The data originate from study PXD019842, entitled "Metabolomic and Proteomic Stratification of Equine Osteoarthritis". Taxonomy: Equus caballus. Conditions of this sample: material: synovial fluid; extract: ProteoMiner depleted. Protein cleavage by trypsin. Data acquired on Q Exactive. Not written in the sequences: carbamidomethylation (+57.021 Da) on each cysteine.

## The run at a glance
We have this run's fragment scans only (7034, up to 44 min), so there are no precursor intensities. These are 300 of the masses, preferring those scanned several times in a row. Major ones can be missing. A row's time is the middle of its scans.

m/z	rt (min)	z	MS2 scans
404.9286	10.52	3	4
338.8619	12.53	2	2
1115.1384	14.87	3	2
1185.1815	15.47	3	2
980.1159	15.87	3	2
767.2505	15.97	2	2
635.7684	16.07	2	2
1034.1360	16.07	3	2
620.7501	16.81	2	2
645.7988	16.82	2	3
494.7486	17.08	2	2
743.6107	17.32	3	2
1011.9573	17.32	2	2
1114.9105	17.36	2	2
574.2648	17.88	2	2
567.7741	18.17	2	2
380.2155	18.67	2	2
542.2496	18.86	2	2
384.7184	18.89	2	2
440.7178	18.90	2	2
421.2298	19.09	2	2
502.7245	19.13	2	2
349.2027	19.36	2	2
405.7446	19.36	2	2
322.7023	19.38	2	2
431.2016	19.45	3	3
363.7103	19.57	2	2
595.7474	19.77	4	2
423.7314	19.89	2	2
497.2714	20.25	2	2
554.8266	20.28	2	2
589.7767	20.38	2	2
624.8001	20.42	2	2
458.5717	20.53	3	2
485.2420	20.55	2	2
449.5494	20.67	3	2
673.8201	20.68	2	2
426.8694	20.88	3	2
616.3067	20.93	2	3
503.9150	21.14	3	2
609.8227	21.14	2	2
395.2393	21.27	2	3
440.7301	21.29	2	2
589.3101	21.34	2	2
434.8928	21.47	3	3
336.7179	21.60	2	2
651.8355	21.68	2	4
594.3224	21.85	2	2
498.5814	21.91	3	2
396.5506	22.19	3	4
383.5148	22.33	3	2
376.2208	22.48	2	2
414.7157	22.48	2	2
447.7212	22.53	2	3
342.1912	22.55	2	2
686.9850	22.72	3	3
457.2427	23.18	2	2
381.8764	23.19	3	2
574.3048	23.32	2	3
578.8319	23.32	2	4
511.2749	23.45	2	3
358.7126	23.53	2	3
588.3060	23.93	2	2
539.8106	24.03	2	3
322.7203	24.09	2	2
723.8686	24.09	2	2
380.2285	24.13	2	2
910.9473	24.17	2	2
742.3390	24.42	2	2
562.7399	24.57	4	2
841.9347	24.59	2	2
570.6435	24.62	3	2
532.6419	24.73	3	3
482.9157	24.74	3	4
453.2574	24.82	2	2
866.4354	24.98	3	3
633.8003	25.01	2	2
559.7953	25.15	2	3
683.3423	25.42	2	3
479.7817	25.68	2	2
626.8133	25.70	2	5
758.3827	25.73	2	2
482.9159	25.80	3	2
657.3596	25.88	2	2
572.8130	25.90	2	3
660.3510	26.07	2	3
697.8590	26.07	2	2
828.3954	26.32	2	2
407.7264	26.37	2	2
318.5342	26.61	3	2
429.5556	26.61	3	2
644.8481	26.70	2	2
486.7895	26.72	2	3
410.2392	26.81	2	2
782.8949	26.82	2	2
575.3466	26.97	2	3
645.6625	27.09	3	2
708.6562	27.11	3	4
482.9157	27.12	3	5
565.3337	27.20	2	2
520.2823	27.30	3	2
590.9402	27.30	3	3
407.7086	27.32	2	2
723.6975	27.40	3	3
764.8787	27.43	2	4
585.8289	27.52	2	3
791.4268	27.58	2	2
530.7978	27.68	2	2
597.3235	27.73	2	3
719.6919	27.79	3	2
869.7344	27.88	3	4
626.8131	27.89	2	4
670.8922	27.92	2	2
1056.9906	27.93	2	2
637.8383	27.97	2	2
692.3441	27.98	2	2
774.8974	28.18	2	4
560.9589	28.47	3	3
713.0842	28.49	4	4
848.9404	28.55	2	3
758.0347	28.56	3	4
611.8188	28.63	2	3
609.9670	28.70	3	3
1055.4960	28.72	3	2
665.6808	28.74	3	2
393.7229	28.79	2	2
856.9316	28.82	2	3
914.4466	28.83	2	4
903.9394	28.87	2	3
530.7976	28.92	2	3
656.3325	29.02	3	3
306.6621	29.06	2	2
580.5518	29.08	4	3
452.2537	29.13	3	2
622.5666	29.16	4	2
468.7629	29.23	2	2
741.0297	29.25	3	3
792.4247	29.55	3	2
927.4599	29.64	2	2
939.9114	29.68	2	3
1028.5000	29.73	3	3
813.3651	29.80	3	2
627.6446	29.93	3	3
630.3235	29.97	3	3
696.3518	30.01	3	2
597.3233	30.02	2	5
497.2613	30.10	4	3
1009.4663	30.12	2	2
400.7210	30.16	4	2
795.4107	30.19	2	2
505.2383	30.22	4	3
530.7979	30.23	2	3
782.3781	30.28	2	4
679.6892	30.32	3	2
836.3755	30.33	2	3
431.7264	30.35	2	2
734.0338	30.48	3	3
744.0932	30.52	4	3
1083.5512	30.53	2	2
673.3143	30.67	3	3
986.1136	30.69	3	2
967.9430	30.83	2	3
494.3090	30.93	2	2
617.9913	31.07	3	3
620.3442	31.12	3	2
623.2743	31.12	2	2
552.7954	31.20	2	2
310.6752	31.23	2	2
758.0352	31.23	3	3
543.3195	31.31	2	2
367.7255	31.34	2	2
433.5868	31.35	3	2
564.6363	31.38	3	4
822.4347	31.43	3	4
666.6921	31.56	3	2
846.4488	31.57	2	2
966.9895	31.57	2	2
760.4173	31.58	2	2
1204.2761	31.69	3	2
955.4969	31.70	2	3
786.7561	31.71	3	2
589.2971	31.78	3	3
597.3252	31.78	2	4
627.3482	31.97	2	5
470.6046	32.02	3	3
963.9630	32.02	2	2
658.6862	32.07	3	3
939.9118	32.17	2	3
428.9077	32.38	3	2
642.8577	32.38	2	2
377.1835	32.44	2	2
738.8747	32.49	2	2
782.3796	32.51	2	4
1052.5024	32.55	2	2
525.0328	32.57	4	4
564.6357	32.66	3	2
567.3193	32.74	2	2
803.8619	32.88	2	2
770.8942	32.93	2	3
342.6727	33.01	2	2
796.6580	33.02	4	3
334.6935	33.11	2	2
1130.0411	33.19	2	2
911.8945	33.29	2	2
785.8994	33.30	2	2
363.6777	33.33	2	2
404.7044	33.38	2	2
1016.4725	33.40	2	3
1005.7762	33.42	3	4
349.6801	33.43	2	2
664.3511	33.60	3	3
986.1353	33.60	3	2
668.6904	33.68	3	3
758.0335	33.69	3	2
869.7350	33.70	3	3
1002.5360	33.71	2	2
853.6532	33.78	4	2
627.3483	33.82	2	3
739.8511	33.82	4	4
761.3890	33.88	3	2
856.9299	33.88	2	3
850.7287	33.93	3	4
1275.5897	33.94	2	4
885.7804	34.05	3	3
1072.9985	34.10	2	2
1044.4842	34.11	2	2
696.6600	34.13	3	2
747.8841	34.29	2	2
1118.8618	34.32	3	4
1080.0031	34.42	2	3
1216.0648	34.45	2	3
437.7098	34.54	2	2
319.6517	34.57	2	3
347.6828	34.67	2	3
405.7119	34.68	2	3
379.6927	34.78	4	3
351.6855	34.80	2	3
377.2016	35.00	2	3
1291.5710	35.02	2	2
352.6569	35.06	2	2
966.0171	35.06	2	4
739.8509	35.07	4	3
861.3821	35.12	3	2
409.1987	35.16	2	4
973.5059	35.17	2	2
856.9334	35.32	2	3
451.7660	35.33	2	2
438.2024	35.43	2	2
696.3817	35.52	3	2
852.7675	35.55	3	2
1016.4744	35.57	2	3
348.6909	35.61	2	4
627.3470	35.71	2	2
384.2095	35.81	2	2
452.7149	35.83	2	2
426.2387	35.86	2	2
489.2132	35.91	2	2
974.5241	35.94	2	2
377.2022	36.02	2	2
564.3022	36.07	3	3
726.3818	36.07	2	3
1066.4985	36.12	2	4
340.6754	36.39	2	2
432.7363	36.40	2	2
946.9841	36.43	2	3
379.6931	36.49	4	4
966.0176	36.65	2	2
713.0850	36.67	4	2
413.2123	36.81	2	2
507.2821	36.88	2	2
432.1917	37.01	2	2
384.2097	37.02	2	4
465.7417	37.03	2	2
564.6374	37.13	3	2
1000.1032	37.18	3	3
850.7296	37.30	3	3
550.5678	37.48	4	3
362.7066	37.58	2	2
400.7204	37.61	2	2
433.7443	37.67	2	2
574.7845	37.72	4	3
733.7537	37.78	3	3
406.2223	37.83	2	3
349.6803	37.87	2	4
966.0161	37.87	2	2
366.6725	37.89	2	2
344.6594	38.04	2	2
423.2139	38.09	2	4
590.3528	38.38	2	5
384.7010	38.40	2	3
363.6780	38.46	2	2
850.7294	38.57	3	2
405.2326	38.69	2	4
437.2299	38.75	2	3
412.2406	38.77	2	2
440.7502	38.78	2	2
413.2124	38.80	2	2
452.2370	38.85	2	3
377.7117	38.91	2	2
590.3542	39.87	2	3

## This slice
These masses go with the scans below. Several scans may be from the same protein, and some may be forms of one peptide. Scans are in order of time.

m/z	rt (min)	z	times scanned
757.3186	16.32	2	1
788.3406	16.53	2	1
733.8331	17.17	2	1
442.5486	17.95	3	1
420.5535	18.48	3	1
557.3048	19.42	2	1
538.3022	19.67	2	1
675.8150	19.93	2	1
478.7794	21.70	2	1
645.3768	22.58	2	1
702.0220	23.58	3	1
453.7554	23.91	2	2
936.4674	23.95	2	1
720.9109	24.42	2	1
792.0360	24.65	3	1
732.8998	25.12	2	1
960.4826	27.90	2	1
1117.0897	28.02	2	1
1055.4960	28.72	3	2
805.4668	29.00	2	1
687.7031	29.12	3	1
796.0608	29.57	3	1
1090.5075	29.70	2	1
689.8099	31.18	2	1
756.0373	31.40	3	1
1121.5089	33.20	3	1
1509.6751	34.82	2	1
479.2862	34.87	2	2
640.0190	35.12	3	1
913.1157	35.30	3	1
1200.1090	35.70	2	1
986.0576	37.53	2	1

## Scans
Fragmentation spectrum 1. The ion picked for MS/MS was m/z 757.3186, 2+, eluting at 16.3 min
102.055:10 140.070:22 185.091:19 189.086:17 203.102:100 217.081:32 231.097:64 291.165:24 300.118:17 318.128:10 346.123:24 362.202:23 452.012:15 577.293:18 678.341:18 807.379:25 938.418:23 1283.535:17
Ions assigned:
102.055: immonium E
189.086: int. TS
203.102: a2
217.081: int. ES
231.097: b2
291.165: y3
300.118: b3-H2O
318.128: b3
346.123: int. ESE
362.202: y4
577.293: y6
678.341: y7
807.379: y8
938.418: y9
1283.535: y12
Suggested sequence: TESEEMETSQAGSK [0.99]
Protein: Heat shock 70 kDa protein 4 (HSPA4, F6YZJ4)

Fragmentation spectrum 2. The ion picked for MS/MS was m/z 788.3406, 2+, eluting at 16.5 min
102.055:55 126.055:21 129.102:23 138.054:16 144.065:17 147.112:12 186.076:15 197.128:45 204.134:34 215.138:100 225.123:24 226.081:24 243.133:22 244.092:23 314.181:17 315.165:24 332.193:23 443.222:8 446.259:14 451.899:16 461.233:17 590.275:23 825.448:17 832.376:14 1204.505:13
Ions assigned:
102.055: a1
129.102: y1-H2O
147.112: y1
204.134: y2
215.138: a2
225.123: b2-H2O
226.081: int. EN-H2O
243.133: b2
244.092: int. EN
314.181: y3-H2O
315.165: y3-NH3
332.193: y3
443.222: y4-H2O
461.233: y4
590.275: y5
832.376: y7
1204.505: y10
Suggested sequence: ELENEENQEEQGK [0.99]
Protein: Family with sequence similarity 114 member A1 (FAM114A1, A0A9L0SXF6)

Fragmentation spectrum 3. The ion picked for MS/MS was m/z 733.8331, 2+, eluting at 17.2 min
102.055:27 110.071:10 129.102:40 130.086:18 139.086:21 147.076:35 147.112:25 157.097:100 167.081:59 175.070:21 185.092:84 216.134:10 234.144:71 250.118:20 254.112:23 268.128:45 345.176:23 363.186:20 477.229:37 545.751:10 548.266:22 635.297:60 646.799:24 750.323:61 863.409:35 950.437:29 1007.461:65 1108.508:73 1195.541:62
Ions assigned:
102.055: immonium E
129.102: y1-H2O
130.086: y1-NH3
147.076: a2
147.112: y1
157.097: int. SP-CO
167.081: int. SP-H2O
175.070: b2
185.092: int. SP
216.134: y2-H2O
234.144: y2
254.112: b3-H2O
345.176: y3-H2O
363.186: y3
477.229: y4
545.751: y11-H2O^2
548.266: y5
635.297: y6
646.799: y13^2
750.323: y7
863.409: y8
950.437: y9
1007.461: y10
1108.508: y11
1195.541: y12
Suggested sequence: SSPSTGSLDSANESK [0.99]
Protein: Arf-GAP with coiled-coil, ANK repeat and PH domain-containing protein (ACAP2, A0A3Q2HJ26)

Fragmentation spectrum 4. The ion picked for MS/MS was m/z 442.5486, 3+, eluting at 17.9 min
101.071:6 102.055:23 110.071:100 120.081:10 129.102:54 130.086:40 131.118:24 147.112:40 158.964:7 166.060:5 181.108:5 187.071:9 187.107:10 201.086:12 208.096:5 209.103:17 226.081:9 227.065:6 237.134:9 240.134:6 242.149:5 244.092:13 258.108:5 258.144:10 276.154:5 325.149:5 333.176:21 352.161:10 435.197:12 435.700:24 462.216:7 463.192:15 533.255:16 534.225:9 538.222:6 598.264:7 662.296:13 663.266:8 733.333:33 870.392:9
Ions assigned:
101.071: immonium Q
102.055: immonium E
110.071: immonium H
129.102: y1-H2O
130.086: y1-NH3
147.112: y1
181.108: int. HA-CO
187.071: int. EG
201.086: int. AE
209.103: int. HA
237.134: int. VH
242.149: b2
244.092: int. QD
258.108: int. AEG
258.144: y2-H2O
276.154: y2
333.176: y3
352.161: int. DVH
435.700: y8^2
462.216: y4
533.255: y5
598.264: y11-NH3^2
662.296: y6
733.333: y7
870.392: y8
Suggested sequence: LQDVHAEAEGEK [0.99]
Protein: Interferon induced protein with tetratricopeptide repeats 5 (IFIT5, A0A9L0TSZ4)

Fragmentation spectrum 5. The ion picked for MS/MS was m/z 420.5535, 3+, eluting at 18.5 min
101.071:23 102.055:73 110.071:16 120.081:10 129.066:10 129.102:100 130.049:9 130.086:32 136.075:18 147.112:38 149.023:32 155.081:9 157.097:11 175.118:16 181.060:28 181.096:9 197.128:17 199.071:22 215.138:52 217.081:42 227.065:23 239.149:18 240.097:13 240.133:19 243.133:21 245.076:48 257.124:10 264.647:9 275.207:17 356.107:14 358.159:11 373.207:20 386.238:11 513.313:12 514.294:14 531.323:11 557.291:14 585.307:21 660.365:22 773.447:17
Ions assigned:
101.071: immonium Q
102.055: immonium E
129.102: y1-H2O
130.086: y1-NH3
147.112: y1
215.138: a2
243.133: b2
275.207: y2
358.159: b3
386.238: y3-NH3
513.313: y4-H2O
514.294: y4-NH3
531.323: y4
660.365: y5
773.447: y6
Suggested sequence: LEDELEQQKK [0.99]
Protein: AIG1-type G domain-containing protein (A0A3Q2L588)

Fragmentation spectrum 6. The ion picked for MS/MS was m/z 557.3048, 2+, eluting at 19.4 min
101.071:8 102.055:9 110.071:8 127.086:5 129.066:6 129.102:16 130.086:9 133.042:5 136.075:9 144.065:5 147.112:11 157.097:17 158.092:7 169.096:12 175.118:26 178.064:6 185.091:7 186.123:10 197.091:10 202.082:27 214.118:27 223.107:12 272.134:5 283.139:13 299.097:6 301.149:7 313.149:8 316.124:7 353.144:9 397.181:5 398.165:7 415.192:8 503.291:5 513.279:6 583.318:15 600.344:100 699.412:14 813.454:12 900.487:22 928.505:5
Ions assigned:
158.092: y1-NH3
175.118: y1
186.123: a2
197.091: b2-NH3
202.082: int. NS
214.118: b2
283.139: b3-H2O
301.149: b3
313.149: int. PTN
316.124: int. NSN
397.181: b4-H2O
398.165: b4-NH3
415.192: b4
503.291: y4
583.318: y5-NH3
600.344: y5
699.412: y6
813.454: y7
900.487: y8
Suggested sequence: VNSNVPTNIR [0.99]
Protein: Fibrinogen beta chain (FGB, F6PH38)

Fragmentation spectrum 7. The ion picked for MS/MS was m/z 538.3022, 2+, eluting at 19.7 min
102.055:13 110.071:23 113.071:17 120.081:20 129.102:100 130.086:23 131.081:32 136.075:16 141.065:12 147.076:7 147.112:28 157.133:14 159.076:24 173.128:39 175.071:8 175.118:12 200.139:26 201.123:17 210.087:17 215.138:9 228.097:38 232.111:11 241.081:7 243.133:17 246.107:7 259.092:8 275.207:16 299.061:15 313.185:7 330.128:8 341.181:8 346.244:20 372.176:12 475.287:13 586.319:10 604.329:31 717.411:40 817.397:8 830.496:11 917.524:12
Ions assigned:
102.055: immonium E
129.102: y1-H2O
130.086: y1-NH3
131.081: a2
141.065: b2-H2O
147.076: int. SS-CO
147.112: y1
159.076: b2
173.128: int. SL-CO
175.071: int. SS
200.139: int. AK
201.123: int. SL
215.138: int. IE-CO
228.097: b3-H2O
241.081: int. EE-H2O
243.133: int. IE
246.107: b3
259.092: int. EE
275.207: y2
330.128: int. EEA
341.181: b4-H2O
346.244: y3
372.176: int. IEE
475.287: y4
586.319: y5-H2O
604.329: y5
717.411: y6
830.496: y7
917.524: y8
Suggested sequence: ASSLIEEAKK [0.99]
Protein: Talin 1 (TLN1, A0A9L0T6A2)

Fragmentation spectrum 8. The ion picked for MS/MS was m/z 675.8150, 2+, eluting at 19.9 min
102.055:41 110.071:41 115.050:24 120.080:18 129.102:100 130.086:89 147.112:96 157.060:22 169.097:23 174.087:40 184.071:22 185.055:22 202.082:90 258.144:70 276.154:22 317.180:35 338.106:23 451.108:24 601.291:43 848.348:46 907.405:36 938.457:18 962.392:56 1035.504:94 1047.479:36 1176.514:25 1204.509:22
Ions assigned:
102.055: immonium E
129.102: y1-H2O
130.086: y1-NH3
147.112: y1
169.097: int. PA
174.087: a2
184.071: b2-H2O
185.055: b2-NH3
202.082: b2
258.144: y2-H2O
276.154: y2
848.348: b8
938.457: y8
962.392: b9
1035.504: y9
1176.514: a11
1204.509: b11
Suggested sequence: NSNPALNDNLEK with a sodium ion in place of a proton (+21.982 Da); the site is not settled [0.90]
Protein: Chloride intracellular channel protein 1 (CLIC1, F6ZHQ5)

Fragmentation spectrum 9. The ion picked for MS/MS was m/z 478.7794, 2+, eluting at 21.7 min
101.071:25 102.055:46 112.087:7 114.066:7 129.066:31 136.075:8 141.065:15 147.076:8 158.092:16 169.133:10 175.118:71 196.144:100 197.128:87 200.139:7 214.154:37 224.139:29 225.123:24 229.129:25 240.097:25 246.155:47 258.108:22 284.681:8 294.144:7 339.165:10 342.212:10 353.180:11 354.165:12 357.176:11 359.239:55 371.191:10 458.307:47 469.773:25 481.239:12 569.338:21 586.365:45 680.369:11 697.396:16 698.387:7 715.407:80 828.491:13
Ions assigned:
101.071: a1
102.055: immonium E
112.087: immonium R-NH3
158.092: y1-NH3
175.118: y1
214.154: a2
224.139: b2-H2O
225.123: b2-NH3
229.129: y2-NH3
240.097: int. EQ-H2O
246.155: y2
258.108: int. EQ
339.165: int. EQV-H2O
342.212: y3-NH3
353.180: b3-H2O
354.165: b3-NH3
357.176: int. EQV
359.239: y3
371.191: b3
458.307: y4
469.773: precursor-H2O^2
481.239: b4-H2O
569.338: y5-NH3
586.365: y5
697.396: y6-H2O
698.387: y6-NH3
715.407: y6
828.491: y7
Suggested sequence: QLEQVIAR [0.99]
Protein: Fibrinogen alpha chain (FGA, A0A3Q2HTG2)

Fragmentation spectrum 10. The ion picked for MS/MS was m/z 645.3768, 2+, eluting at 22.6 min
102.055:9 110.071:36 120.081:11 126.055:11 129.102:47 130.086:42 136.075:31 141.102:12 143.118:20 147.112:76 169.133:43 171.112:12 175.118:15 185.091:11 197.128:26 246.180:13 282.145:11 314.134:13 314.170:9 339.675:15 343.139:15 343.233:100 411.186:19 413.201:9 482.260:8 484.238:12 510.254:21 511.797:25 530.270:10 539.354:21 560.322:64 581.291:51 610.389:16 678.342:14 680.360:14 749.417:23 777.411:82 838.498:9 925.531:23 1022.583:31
Ions assigned:
102.055: immonium E
129.102: y1-H2O
130.086: y1-NH3
143.118: a2
147.112: y1
169.133: int. PV-CO
171.112: b2
185.091: int. PS
197.128: int. PV
246.180: y2
282.145: int. PPS
314.134: int. PSE
343.233: y3
411.186: int. PPSE
413.201: int. PSEV
484.238: int. PSEVA
510.254: int. PPSEV
511.797: y10^2
539.354: y5
560.322: y11^2
581.291: b6
610.389: y6
680.360: b7
838.498: y8
925.531: y9
1022.583: y10
Suggested sequence: VAPPSEVAPVPVK [0.99]
Protein: Microtubule-associated protein (MAP4, A0A3Q2LJQ0)

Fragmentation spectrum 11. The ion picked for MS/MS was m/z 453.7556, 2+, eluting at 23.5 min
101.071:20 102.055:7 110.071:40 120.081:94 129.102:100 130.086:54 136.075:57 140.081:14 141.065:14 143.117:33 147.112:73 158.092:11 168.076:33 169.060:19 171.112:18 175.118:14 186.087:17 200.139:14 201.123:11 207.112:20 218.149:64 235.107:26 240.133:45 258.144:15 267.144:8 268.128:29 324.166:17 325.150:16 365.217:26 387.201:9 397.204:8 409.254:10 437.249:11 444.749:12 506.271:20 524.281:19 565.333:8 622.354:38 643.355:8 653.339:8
Ions assigned:
101.071: a1
120.081: immonium F
129.102: y1-H2O
130.086: y1-NH3
143.117: int. GI-CO
147.112: y1
158.092: a2
168.076: b2-H2O
169.060: b2-NH3
171.112: int. GI
186.087: b2
200.139: y2-H2O
201.123: y2-NH3
207.112: int. SF-CO
218.149: y2
235.107: int. SF
240.133: int. GIS-H2O
258.144: int. GIS
267.144: b3-H2O
268.128: b3-NH3
324.166: b4-H2O
325.150: b4-NH3
365.217: y3
437.249: b5-H2O
444.749: precursor-H2O^2
524.281: b6-H2O
565.333: y5
622.354: y6
Suggested sequence: QGVGISFAK [0.99]
Protein: Thrombospondin-4 (THBS4, F7E0P3)

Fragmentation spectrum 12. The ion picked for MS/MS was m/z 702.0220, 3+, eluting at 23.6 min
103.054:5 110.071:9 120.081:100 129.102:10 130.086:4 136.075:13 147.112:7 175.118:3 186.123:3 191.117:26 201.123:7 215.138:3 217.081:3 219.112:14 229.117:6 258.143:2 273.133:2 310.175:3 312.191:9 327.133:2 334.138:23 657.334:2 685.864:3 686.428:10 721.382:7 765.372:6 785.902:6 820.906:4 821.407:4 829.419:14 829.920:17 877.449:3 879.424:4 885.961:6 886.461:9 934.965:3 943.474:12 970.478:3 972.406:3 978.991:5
Ions assigned:
120.081: immonium F
129.102: y1-H2O
130.086: y1-NH3
147.112: y1
191.117: a2
201.123: y2-NH3
217.081: int. SE
219.112: b2
229.117: int. DL
334.138: b3
685.864: y12^2
686.428: y6
721.382: y13^2
785.902: y14^2
820.906: y15-NH3^2
821.407: y15-NH3^2 iso1
829.419: y15^2
829.920: y15^2 iso1
877.449: y16-NH3^2
885.961: y16^2
886.461: y16^2 iso1
943.474: y17^2
978.991: y18^2
Suggested sequence: FADLSEAANRNNDALRQAK [0.99]
Protein: Vimentin (VIM, F7B5C4)

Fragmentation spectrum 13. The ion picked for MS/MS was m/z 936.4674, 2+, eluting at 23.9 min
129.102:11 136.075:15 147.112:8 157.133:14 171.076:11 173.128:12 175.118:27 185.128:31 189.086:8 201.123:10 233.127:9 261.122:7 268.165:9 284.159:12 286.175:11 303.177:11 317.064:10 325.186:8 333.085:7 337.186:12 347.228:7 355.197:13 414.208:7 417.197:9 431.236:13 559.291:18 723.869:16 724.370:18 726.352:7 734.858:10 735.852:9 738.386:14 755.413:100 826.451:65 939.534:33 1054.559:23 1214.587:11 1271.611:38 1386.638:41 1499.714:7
Ions assigned:
157.133: a2
171.076: int. TS-H2O
173.128: int. SL-CO
175.118: y1
185.128: b2
189.086: int. TS
201.123: int. SL
268.165: b3-H2O
286.175: b3
303.177: y2
325.186: int. PVQ
333.085: int. DGC
355.197: b4-H2O
414.208: y3-NH3
417.197: int. TSLD
431.236: y3
559.291: y4
738.386: y6-NH3
755.413: y6
826.451: y7
939.534: y8
1054.559: y9
1271.611: y11
1386.638: y12
1499.714: y13
Suggested sequence: LATSLDGCDIAPVQQQR [0.99]
Protein: Perilipin 3 (PLIN3, A0A9L0SRM1)

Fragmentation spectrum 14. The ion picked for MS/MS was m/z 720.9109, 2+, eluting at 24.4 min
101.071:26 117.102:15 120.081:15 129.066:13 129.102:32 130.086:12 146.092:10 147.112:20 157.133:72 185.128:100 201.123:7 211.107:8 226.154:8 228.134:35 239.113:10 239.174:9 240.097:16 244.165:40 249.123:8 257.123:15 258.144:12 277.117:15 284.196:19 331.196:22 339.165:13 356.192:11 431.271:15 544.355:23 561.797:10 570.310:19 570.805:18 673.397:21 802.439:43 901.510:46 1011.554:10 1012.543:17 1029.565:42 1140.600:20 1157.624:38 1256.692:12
Ions assigned:
101.071: immonium Q
129.102: y1-H2O
130.086: y1-NH3
147.112: y1
157.133: a2
185.128: b2
228.134: int. VQ
257.123: int. QQ
258.144: y2-NH3
284.196: b3
356.192: int. VQQ
431.271: y3
544.355: y4
570.310: y9-H2O^2
570.805: y9-NH3^2
673.397: y5
802.439: y6
901.510: y7
1011.554: y8-H2O
1012.543: y8-NH3
1029.565: y8
1140.600: y9-NH3
1157.624: y9
1256.692: y10
Suggested sequence: ALVQQVEELRQK [0.99]
Protein: Apolipoprotein A-IV (APOA4, A0A5F5PEE6)

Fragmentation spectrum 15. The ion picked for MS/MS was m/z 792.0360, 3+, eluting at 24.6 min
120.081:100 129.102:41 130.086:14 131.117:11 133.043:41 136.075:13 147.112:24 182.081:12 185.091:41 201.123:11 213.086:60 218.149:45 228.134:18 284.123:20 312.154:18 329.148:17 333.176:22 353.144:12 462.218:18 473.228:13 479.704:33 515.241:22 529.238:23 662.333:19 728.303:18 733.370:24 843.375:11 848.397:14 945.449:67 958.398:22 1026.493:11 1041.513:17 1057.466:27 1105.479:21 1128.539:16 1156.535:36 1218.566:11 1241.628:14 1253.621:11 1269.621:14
Ions assigned:
129.102: y1-H2O
130.086: y1-NH3
133.043: immonium C(cam)
147.112: y1
185.091: a2
201.123: y2-NH3
213.086: b2
218.149: y2
228.134: int. VQ
284.123: int. PDA
312.154: b3
333.176: y3
462.218: y4
473.228: y9^2
479.704: b8^2
529.238: b9^2
662.333: y6
733.370: y7
843.375: b7
848.397: y8
945.449: y9
958.398: b8
1057.466: b9
1105.479: y10
1128.539: a10
1156.535: b10
1218.566: y11
1241.628: a11
1269.621: b11
Suggested sequence: DPVQCSRDVVICPDASLEDAK [0.99]
Protein: protein deglycase (PARK7, F6WPB4)

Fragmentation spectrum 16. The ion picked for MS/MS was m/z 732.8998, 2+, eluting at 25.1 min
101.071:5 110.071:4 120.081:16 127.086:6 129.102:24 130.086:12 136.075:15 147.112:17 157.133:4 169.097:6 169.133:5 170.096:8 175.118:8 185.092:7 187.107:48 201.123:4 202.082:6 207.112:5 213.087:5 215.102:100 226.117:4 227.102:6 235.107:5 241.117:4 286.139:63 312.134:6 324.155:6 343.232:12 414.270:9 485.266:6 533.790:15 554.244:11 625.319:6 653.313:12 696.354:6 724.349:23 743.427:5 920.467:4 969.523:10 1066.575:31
Ions assigned:
129.102: y1-H2O
130.086: y1-NH3
147.112: y1
169.097: int. AP
187.107: a2
215.102: b2
227.102: int. PE
286.139: b3
324.155: int. PPE
343.232: y3
414.270: y4
485.266: y9^2
533.790: y10^2
554.244: int. PPETE
653.313: int. PPETEV
743.427: y7
969.523: y9
1066.575: y10
Suggested sequence: DVALPPETEVAPVK [0.99]
Protein: Microtubule-associated protein (MAP4, A0A3Q2LJQ0)

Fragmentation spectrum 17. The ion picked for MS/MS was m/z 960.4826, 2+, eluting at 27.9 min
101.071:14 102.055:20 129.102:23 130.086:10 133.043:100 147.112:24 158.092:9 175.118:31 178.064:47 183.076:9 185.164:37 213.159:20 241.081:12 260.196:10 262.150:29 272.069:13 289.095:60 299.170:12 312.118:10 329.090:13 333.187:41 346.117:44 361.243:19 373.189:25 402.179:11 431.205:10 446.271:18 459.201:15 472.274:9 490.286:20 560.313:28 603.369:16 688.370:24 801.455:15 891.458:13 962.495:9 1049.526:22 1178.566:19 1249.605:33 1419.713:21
Ions assigned:
101.071: immonium Q
102.055: immonium E
129.102: y1-H2O
130.086: y1-NH3
133.043: immonium C(cam)
147.112: y1
185.164: a2
213.159: b2
260.196: y2
299.170: int. QGL
346.117: int. CQG
361.243: y3
373.189: b3
402.179: int. LCQ
459.201: int. LCQG
472.274: y4-H2O
490.286: y4
603.369: y5
891.458: y7
962.495: y8
1049.526: y9
1178.566: y10
1249.605: y11
1419.713: y13
Suggested sequence: VLCQGLAESACQLETLK [0.99]
Protein: Ribonuclease inhibitor (RNH1, A0A3Q2GW51)

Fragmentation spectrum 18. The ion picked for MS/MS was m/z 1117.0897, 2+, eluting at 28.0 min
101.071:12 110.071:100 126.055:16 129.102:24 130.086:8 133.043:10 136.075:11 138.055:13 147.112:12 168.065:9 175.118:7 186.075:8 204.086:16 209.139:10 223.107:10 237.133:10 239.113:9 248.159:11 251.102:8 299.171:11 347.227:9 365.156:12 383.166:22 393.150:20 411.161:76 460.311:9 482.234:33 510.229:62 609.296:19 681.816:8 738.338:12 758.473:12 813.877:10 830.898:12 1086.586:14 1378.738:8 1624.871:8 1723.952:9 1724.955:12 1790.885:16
Ions assigned:
101.071: immonium Q
110.071: immonium H
129.102: y1-H2O
130.086: y1-NH3
147.112: y1
209.139: int. HV-CO
237.133: int. HV
239.113: int. TH
248.159: y2
299.171: int. IGQ
347.227: y3
383.166: a4
393.150: b4-H2O
411.161: b4
460.311: y4
482.234: a5
510.229: b5
609.296: b6
681.816: b13^2
738.338: b7
758.473: y7
830.898: b16^2
1624.871: y15
1723.952: y16
1724.955: y16 iso1
Suggested sequence: DGTHVVETVDATHIGQLIVTK [0.99]
Protein: Coagulation factor XIII A chain (F13A1, F6UZI2)

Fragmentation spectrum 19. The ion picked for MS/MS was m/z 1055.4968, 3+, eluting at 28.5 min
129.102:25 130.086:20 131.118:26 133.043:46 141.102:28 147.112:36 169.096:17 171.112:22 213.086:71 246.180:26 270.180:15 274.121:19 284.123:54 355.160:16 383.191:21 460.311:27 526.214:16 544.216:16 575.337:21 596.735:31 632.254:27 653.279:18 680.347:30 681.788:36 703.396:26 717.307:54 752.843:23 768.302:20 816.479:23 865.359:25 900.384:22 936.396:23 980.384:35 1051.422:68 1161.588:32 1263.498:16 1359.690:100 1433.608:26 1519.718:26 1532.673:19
Ions assigned:
129.102: y1-H2O
130.086: y1-NH3
133.043: immonium C(cam)
141.102: a2
147.112: y1
169.096: b2
171.112: int. LG
213.086: int. PD
246.180: y2
270.180: int. LGV
274.121: int. LC
284.123: b3
355.160: b4
383.191: int. PDLG
460.311: y4
526.214: b11^2
544.216: int. PTGCQ
575.337: y5
632.254: b13^2
680.347: y12^2
703.396: y6
717.307: b15^2
816.479: y7
865.359: b9
936.396: b10
1051.422: b11
1161.588: y10
1263.498: b13
1359.690: y12
1433.608: b15
1519.718: y13
1532.673: b16
Suggested sequence: APDAGGCVHADPDLGVLCPTGCQLQDTLVK [0.99]
Protein: Fibrinogen beta chain (FGB, F6PH38)

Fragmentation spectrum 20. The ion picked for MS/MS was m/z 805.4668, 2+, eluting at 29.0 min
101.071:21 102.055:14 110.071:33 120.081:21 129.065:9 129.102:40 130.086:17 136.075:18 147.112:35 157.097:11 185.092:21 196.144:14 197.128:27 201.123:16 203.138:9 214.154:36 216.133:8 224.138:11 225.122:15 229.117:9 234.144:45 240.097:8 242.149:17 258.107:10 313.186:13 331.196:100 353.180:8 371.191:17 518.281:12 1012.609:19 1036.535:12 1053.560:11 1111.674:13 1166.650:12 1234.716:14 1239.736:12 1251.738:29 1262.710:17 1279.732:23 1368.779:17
Against scan 9, the neutral mass is about 653.37 Da heavier. Recurring here: that scan's b3. Moved by the same mass: that scan's y3 to 1012.609 (y9 here), y4 to 1111.674 (y10 here), y5 to 1239.736 (y11 here), y6 to 1368.779 (y12 here).
Ions assigned:
101.071: a1
102.055: immonium E
129.102: y1-H2O
130.086: y1-NH3
147.112: y1
157.097: int. PS-CO
185.092: int. PS
201.123: int. DL-CO
214.154: a2
216.133: y2-H2O
224.138: b2-H2O
225.122: b2-NH3
229.117: int. DL
234.144: y2
240.097: int. EQ-H2O
242.149: b2
258.107: int. EQ
313.186: y3-H2O
331.196: y3
353.180: b3-H2O
371.191: b3
518.281: b9-H2O^2
1012.609: y9
1036.535: b9-NH3
1053.560: b9
1111.674: y10
1166.650: b10
1239.736: y11
1251.738: a11
1262.710: b11-NH3
1279.732: b11
1368.779: y12
Suggested sequence: QLEQVIARDLLPSK [0.99]
Protein: Fibrinogen alpha chain (FGA, A0A3Q2HTG2)

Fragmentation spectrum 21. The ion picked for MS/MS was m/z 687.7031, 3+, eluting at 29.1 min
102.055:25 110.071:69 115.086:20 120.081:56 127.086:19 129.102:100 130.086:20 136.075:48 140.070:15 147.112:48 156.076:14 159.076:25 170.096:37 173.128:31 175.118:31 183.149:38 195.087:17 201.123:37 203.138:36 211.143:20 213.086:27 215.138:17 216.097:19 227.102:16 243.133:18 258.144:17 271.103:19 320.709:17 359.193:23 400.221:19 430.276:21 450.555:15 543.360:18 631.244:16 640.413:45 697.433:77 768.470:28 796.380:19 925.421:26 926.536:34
Ions assigned:
102.055: immonium E
110.071: immonium H
173.128: a2
175.118: y1
201.123: b2
320.709: y6^2
430.276: y4
543.360: y5
640.413: y6
697.433: y7
768.470: y8
796.380: b7
925.421: b8
926.536: y10
Suggested sequence: ISLSHEEEPLGTAGPLALAR [0.99]
Protein: Mannose-1-phosphate guanylyltransferase catalytic subunit beta (GMPPB, F6VTV5)

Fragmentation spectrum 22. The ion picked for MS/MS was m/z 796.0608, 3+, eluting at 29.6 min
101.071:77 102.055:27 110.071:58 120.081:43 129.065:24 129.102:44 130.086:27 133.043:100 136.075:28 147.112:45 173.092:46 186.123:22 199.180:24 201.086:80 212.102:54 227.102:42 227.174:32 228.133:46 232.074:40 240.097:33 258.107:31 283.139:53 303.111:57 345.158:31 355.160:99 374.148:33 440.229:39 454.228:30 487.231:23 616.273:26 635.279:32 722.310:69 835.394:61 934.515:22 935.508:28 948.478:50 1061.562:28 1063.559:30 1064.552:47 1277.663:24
Ions assigned:
101.071: immonium Q
102.055: immonium E
129.102: y1-H2O
130.086: y1-NH3
133.043: immonium C(cam)
147.112: y1
303.111: b3
345.158: int. CAL
355.160: int. PEQ
374.148: b4
454.228: int. PEQV
487.231: b5
616.273: b6
635.279: y5
722.310: y6
835.394: y7
948.478: y8
1061.562: y9
Suggested sequence: AACALEPEQVQQLLLSCQEAK [0.99]
Protein: Cytidine deaminase (A0A9L0TJZ7)

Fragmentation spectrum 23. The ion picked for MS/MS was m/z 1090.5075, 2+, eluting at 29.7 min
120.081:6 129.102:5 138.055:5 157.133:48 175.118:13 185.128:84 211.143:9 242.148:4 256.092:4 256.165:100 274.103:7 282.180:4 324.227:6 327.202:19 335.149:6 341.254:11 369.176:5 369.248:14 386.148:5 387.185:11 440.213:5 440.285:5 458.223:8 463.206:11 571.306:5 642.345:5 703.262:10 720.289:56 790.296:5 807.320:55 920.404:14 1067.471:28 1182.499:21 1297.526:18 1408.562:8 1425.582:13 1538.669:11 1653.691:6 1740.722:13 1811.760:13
Ions assigned:
120.081: immonium F
157.133: a2
175.118: y1
185.128: b2
242.148: int. LQ
256.092: int. ASD-H2O
256.165: b3
274.103: int. ASD
335.149: y2
341.254: a4
369.248: b4
386.148: int. PCGA
387.185: int. IASD
440.285: b5
463.206: y4
642.345: b7
703.262: y6-NH3
720.289: y6
790.296: y7-NH3
807.320: y7
920.404: y8
1067.471: y9
1182.499: y10
1297.526: y11
1408.562: y12-NH3
1425.582: y12
1538.669: y13
1653.691: y14
1740.722: y15
1811.760: y16
Suggested sequence: AIAIASDLQDDFISPCGACR [0.99]
Protein: Cytidine deaminase (A0A9L0TJZ7)

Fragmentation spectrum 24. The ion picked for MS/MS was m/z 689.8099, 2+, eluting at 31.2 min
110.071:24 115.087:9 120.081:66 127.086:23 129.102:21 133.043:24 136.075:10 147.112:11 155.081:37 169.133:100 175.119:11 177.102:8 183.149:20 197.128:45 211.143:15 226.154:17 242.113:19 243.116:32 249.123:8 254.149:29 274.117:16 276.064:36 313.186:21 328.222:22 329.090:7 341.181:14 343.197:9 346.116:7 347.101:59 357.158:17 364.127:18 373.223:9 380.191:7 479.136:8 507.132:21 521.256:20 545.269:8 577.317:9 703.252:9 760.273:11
Ions assigned:
120.081: immonium F
133.043: a1
242.113: int. SGP
254.149: int. PVG
276.064: b2
328.222: y3
329.090: b3-H2O
341.181: int. SGPV
347.101: b3
357.158: int. CPV
479.136: a4
507.132: b4
545.269: int. PVGFSG
703.252: b6
760.273: b7
Suggested sequence: CDACPVGFSGPVL [0.99]
Protein: Thrombospondin-4 (THBS4, F7E0P3)

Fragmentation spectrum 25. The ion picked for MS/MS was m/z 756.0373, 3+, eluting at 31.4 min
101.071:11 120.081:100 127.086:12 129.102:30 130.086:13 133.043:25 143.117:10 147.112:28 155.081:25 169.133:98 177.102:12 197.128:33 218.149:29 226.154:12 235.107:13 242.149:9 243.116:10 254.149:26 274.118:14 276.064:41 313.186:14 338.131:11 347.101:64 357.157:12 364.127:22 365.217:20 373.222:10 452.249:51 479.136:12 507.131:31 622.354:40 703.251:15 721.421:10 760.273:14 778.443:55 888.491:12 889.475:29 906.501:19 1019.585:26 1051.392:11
Relative to scan 24, this peptide measures about 887.48 Da heavier. Recurring here: scan 24's b2, b3, b4, b6 and b7.
Ions assigned:
101.071: immonium Q
120.081: immonium F
127.086: int. GP-CO
129.102: y1-H2O
130.086: y1-NH3
133.043: a1
147.112: y1
155.081: int. GP
169.133: int. PV-CO
197.128: int. PV
218.149: y2
235.107: int. FS
242.149: int. LQ
254.149: int. PVG
276.064: b2
347.101: b3
357.157: int. CPV
365.217: y3
452.249: y4
479.136: a4
507.131: b4
622.354: y6
703.251: b6
721.421: y7
760.273: b7
778.443: y8
888.491: y9-H2O
889.475: y9-NH3
906.501: y9
1019.585: y10
1051.392: b10
Suggested sequence: CDACPVGFSGPVLQGVGISFAK [0.99]
Protein: Thrombospondin-4 (THBS4, F7E0P3)

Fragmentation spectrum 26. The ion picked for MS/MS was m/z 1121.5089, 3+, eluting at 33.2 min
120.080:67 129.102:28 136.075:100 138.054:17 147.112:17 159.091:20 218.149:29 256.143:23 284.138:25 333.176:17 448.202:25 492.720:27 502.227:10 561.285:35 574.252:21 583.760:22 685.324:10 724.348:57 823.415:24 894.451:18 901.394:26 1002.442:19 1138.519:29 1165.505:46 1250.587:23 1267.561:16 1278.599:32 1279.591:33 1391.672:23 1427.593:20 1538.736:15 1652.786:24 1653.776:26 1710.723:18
Ions assigned:
120.080: immonium F
129.102: y1-H2O
136.075: immonium Y
147.112: y1
159.091: immonium W
218.149: y2
256.143: int. PW-CO
284.138: int. PW
333.176: y3
448.202: y4
492.720: b9-H2O^2
561.285: y5
574.252: b10-H2O^2
685.324: b6
724.348: y6
823.415: y7
894.451: y8
901.394: b8
1002.442: b9
1138.519: y10
1165.505: b10
1250.587: a11
1267.561: y11
1278.599: b11
1279.591: b11 iso1
1391.672: b12
1427.593: y12
1538.736: b13
1652.786: b14
1653.776: b14 iso1
1710.723: y14
Suggested sequence: TSRNPETDTYILFNPWCEEDAVYLDDAK [0.99]
Protein: Coagulation factor XIII A chain (F13A1, F6UZI2)

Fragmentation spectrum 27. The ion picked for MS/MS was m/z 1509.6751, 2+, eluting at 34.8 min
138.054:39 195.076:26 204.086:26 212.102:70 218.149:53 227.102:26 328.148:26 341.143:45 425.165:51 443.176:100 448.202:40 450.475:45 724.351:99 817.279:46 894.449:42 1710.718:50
Against scan 26, the neutral mass is about 344.17 Da lighter. Shared peaks include scan 26's y2, y4, y6, y8 and y14.
Ions assigned:
195.076: b2-NH3
212.102: b2
218.149: y2
227.102: int. PE
328.148: int. PET
341.143: b3
425.165: b4-NH3
443.176: int. PETD
448.202: y4
724.351: y6
817.279: int. PWCEED
894.449: y8
1710.718: y14
Suggested sequence: NPETDTYILFNPWCEEDAVYLDDAK [0.90]
Protein: Coagulation factor XIII A chain (F13A1, F6UZI2)

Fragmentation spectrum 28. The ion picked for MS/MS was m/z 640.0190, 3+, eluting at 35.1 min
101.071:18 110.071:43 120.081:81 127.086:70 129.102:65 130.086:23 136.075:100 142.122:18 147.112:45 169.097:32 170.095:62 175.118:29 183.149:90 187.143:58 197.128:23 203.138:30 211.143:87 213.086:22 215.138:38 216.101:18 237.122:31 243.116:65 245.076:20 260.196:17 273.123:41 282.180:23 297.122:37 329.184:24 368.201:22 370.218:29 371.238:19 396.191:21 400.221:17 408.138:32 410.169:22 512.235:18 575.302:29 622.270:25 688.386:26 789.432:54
Ions assigned:
129.102: y1-H2O
130.086: y1-NH3
136.075: immonium Y
147.112: y1
187.143: a2
197.128: b2-H2O
215.138: b2
260.196: y2
282.180: int. LPA
408.138: int. YED
575.302: y5
622.270: b5
688.386: y6
789.432: y7
Suggested sequence: ITYEDLPAIITIEDAIK [0.90]
Protein: Xanthine dehydrogenase/oxidase (LOC100054601, A0A3Q2H3V8)

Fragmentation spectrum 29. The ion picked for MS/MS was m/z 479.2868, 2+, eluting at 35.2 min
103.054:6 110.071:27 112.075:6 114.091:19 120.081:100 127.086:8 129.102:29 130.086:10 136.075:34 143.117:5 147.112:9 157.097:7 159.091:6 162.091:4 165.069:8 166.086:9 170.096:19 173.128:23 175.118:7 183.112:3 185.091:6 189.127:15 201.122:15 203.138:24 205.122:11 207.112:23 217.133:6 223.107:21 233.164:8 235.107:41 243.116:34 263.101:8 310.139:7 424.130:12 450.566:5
Ions assigned: none made
Suggested sequence: unassigned

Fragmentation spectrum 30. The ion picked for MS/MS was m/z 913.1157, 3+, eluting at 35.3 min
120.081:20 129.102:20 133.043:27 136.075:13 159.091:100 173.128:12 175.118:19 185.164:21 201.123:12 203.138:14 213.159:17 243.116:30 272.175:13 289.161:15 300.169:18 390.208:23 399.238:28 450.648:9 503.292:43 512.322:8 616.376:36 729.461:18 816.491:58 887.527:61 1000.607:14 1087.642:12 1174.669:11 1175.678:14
Ions assigned:
133.043: immonium C(cam)
159.091: immonium W
173.128: int. SL-CO
175.118: y1
185.164: a2
201.123: int. SL
213.159: b2
272.175: int. LW-CO
289.161: y2
300.169: int. LW
390.208: y3
399.238: b3
503.292: y4
512.322: b4
616.376: y5
729.461: y6
816.491: y7
887.527: y8
1000.607: y9
1087.642: y10
1174.669: y11
1175.678: y11 iso1
Suggested sequence: VLWLGDCDVSNSGCSSLASLLLTNR [0.75]

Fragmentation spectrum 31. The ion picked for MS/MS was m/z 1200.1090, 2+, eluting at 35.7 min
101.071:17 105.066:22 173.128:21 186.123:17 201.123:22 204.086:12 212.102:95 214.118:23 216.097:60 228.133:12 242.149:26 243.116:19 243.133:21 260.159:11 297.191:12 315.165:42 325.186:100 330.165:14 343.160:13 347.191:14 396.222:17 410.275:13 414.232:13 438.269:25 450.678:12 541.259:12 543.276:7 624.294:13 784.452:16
Ions assigned:
101.071: immonium Q
173.128: a2
201.123: b2
216.097: int. GTG
242.149: y2-H2O
243.133: y2-NH3
260.159: y2
315.165: b3
325.186: int. PNI
330.165: y3-NH3
343.160: int. NVE
347.191: y3
396.222: b4-H2O
414.232: b4
438.269: int. PNII
541.259: int. PDGTGL
543.276: b5
784.452: y7
Suggested sequence: SLNVEPDGTGLTCSLAPNIISQL [0.90]
Protein: Peroxiredoxin-5 (A0A9L0TGT9)

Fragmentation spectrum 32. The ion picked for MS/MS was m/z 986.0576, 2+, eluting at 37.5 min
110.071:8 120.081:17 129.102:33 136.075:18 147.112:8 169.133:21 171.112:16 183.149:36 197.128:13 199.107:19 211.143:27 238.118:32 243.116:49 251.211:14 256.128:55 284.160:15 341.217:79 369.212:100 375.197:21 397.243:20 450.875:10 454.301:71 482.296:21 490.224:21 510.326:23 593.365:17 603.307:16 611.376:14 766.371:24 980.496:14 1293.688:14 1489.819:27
Ions assigned:
129.102: y1-H2O
136.075: immonium Y
147.112: y1
183.149: a2
211.143: b2
238.118: int. PTG-H2O
256.128: int. PTG
284.160: int. PVS
341.217: a4
369.212: b4
375.197: y3
397.243: int. LPVS
454.301: a5
482.296: b5
490.224: y4
510.326: int. PVSLL
603.307: y5
611.376: int. PVSLLT
766.371: y6
980.496: y8
1489.819: y13
Suggested sequence: LPTGLPVSLLTLYLDNNK [0.99]
Protein: Lumican (LUM, A0A9L0T021)

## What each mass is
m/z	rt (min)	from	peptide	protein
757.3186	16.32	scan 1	TESEEMETSQAGSK	HSPA4
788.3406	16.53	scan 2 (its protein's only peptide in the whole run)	ELENEENQEEQGK	FAM114A1 (rests on one peptide)
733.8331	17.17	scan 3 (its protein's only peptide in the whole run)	SSPSTGSLDSANESK	ACAP2 (rests on one peptide)
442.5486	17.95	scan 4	LQDVHAEAEGEK	IFIT5
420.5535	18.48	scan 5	LEDELEQQKK	AIG1-type G domain-containing protein (A0A3Q2L588)
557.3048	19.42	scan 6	VNSNVPTNIR	FGB
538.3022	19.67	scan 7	ASSLIEEAKK	TLN1
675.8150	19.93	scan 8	NSNPALNDNLEK + a sodium ion in place of a proton (+21.982 Da) (site open)	CLIC1
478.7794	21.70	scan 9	QLEQVIAR	FGA
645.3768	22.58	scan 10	VAPPSEVAPVPVK	MAP4
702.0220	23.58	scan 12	FADLSEAANRNNDALRQAK	VIM
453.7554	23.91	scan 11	QGVGISFAK	THBS4
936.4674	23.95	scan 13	LATSLDGCDIAPVQQQR	PLIN3
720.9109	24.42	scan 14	ALVQQVEELRQK	APOA4
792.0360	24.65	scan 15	DPVQCSRDVVICPDASLEDAK	PARK7
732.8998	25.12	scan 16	DVALPPETEVAPVK	MAP4
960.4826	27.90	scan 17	VLCQGLAESACQLETLK	RNH1
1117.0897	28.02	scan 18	DGTHVVETVDATHIGQLIVTK	F13A1
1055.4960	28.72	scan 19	APDAGGCVHADPDLGVLCPTGCQLQDTLVK	FGB
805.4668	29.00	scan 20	QLEQVIARDLLPSK	FGA
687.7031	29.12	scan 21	ISLSHEEEPLGTAGPLALAR	GMPPB
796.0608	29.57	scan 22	AACALEPEQVQQLLLSCQEAK	Cytidine deaminase (A0A9L0TJZ7)
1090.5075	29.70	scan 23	AIAIASDLQDDFISPCGACR	Cytidine deaminase (A0A9L0TJZ7)
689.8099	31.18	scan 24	CDACPVGFSGPVL	THBS4
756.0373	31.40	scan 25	CDACPVGFSGPVLQGVGISFAK	THBS4
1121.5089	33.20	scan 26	TSRNPETDTYILFNPWCEEDAVYLDDAK	F13A1
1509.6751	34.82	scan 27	NPETDTYILFNPWCEEDAVYLDDAK	F13A1
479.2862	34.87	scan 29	no label	-
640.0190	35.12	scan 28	ITYEDLPAIITIEDAIK	Xanthine dehydrogenase/oxidase (A0A3Q2H3V8)
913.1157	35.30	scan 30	VLWLGDCDVSNSGCSSLASLLLTNR (uncertain)	-
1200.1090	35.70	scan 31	SLNVEPDGTGLTCSLAPNIISQL	Peroxiredoxin-5 (A0A9L0TGT9)
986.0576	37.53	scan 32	LPTGLPVSLLTLYLDNNK	LUM

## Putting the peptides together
- Scans 6 and 19: 2 peptides of Fibrinogen beta chain (FGB, F6PH38). These scans cover residues 93-122 and 191-200 of its 495 residues.
- Scans 9 and 20: 2 peptides of Fibrinogen alpha chain (FGA, A0A3Q2HTG2). These scans cover residues 200-213 of its 733 residues.
- Scans 10 and 16: 2 peptides of Microtubule-associated protein (MAP4, A0A3Q2LJQ0). These scans cover residues 435-448 and 526-538 of its 2221 residues.
- Scans 11, 24 and 25: 3 peptides of Thrombospondin-4 (THBS4, F7E0P3). These scans cover residues 350-371 of its 961 residues.
- Scans 18, 26 and 27: 3 peptides of Coagulation factor XIII A chain (F13A1, F6UZI2). These scans cover residues 173-200 and 448-468 of its 732 residues.
- Scans 22 and 23: 2 peptides of Cytidine deaminase (A0A9L0TJZ7). These scans cover residues 6-26 and 84-103 of its 146 residues.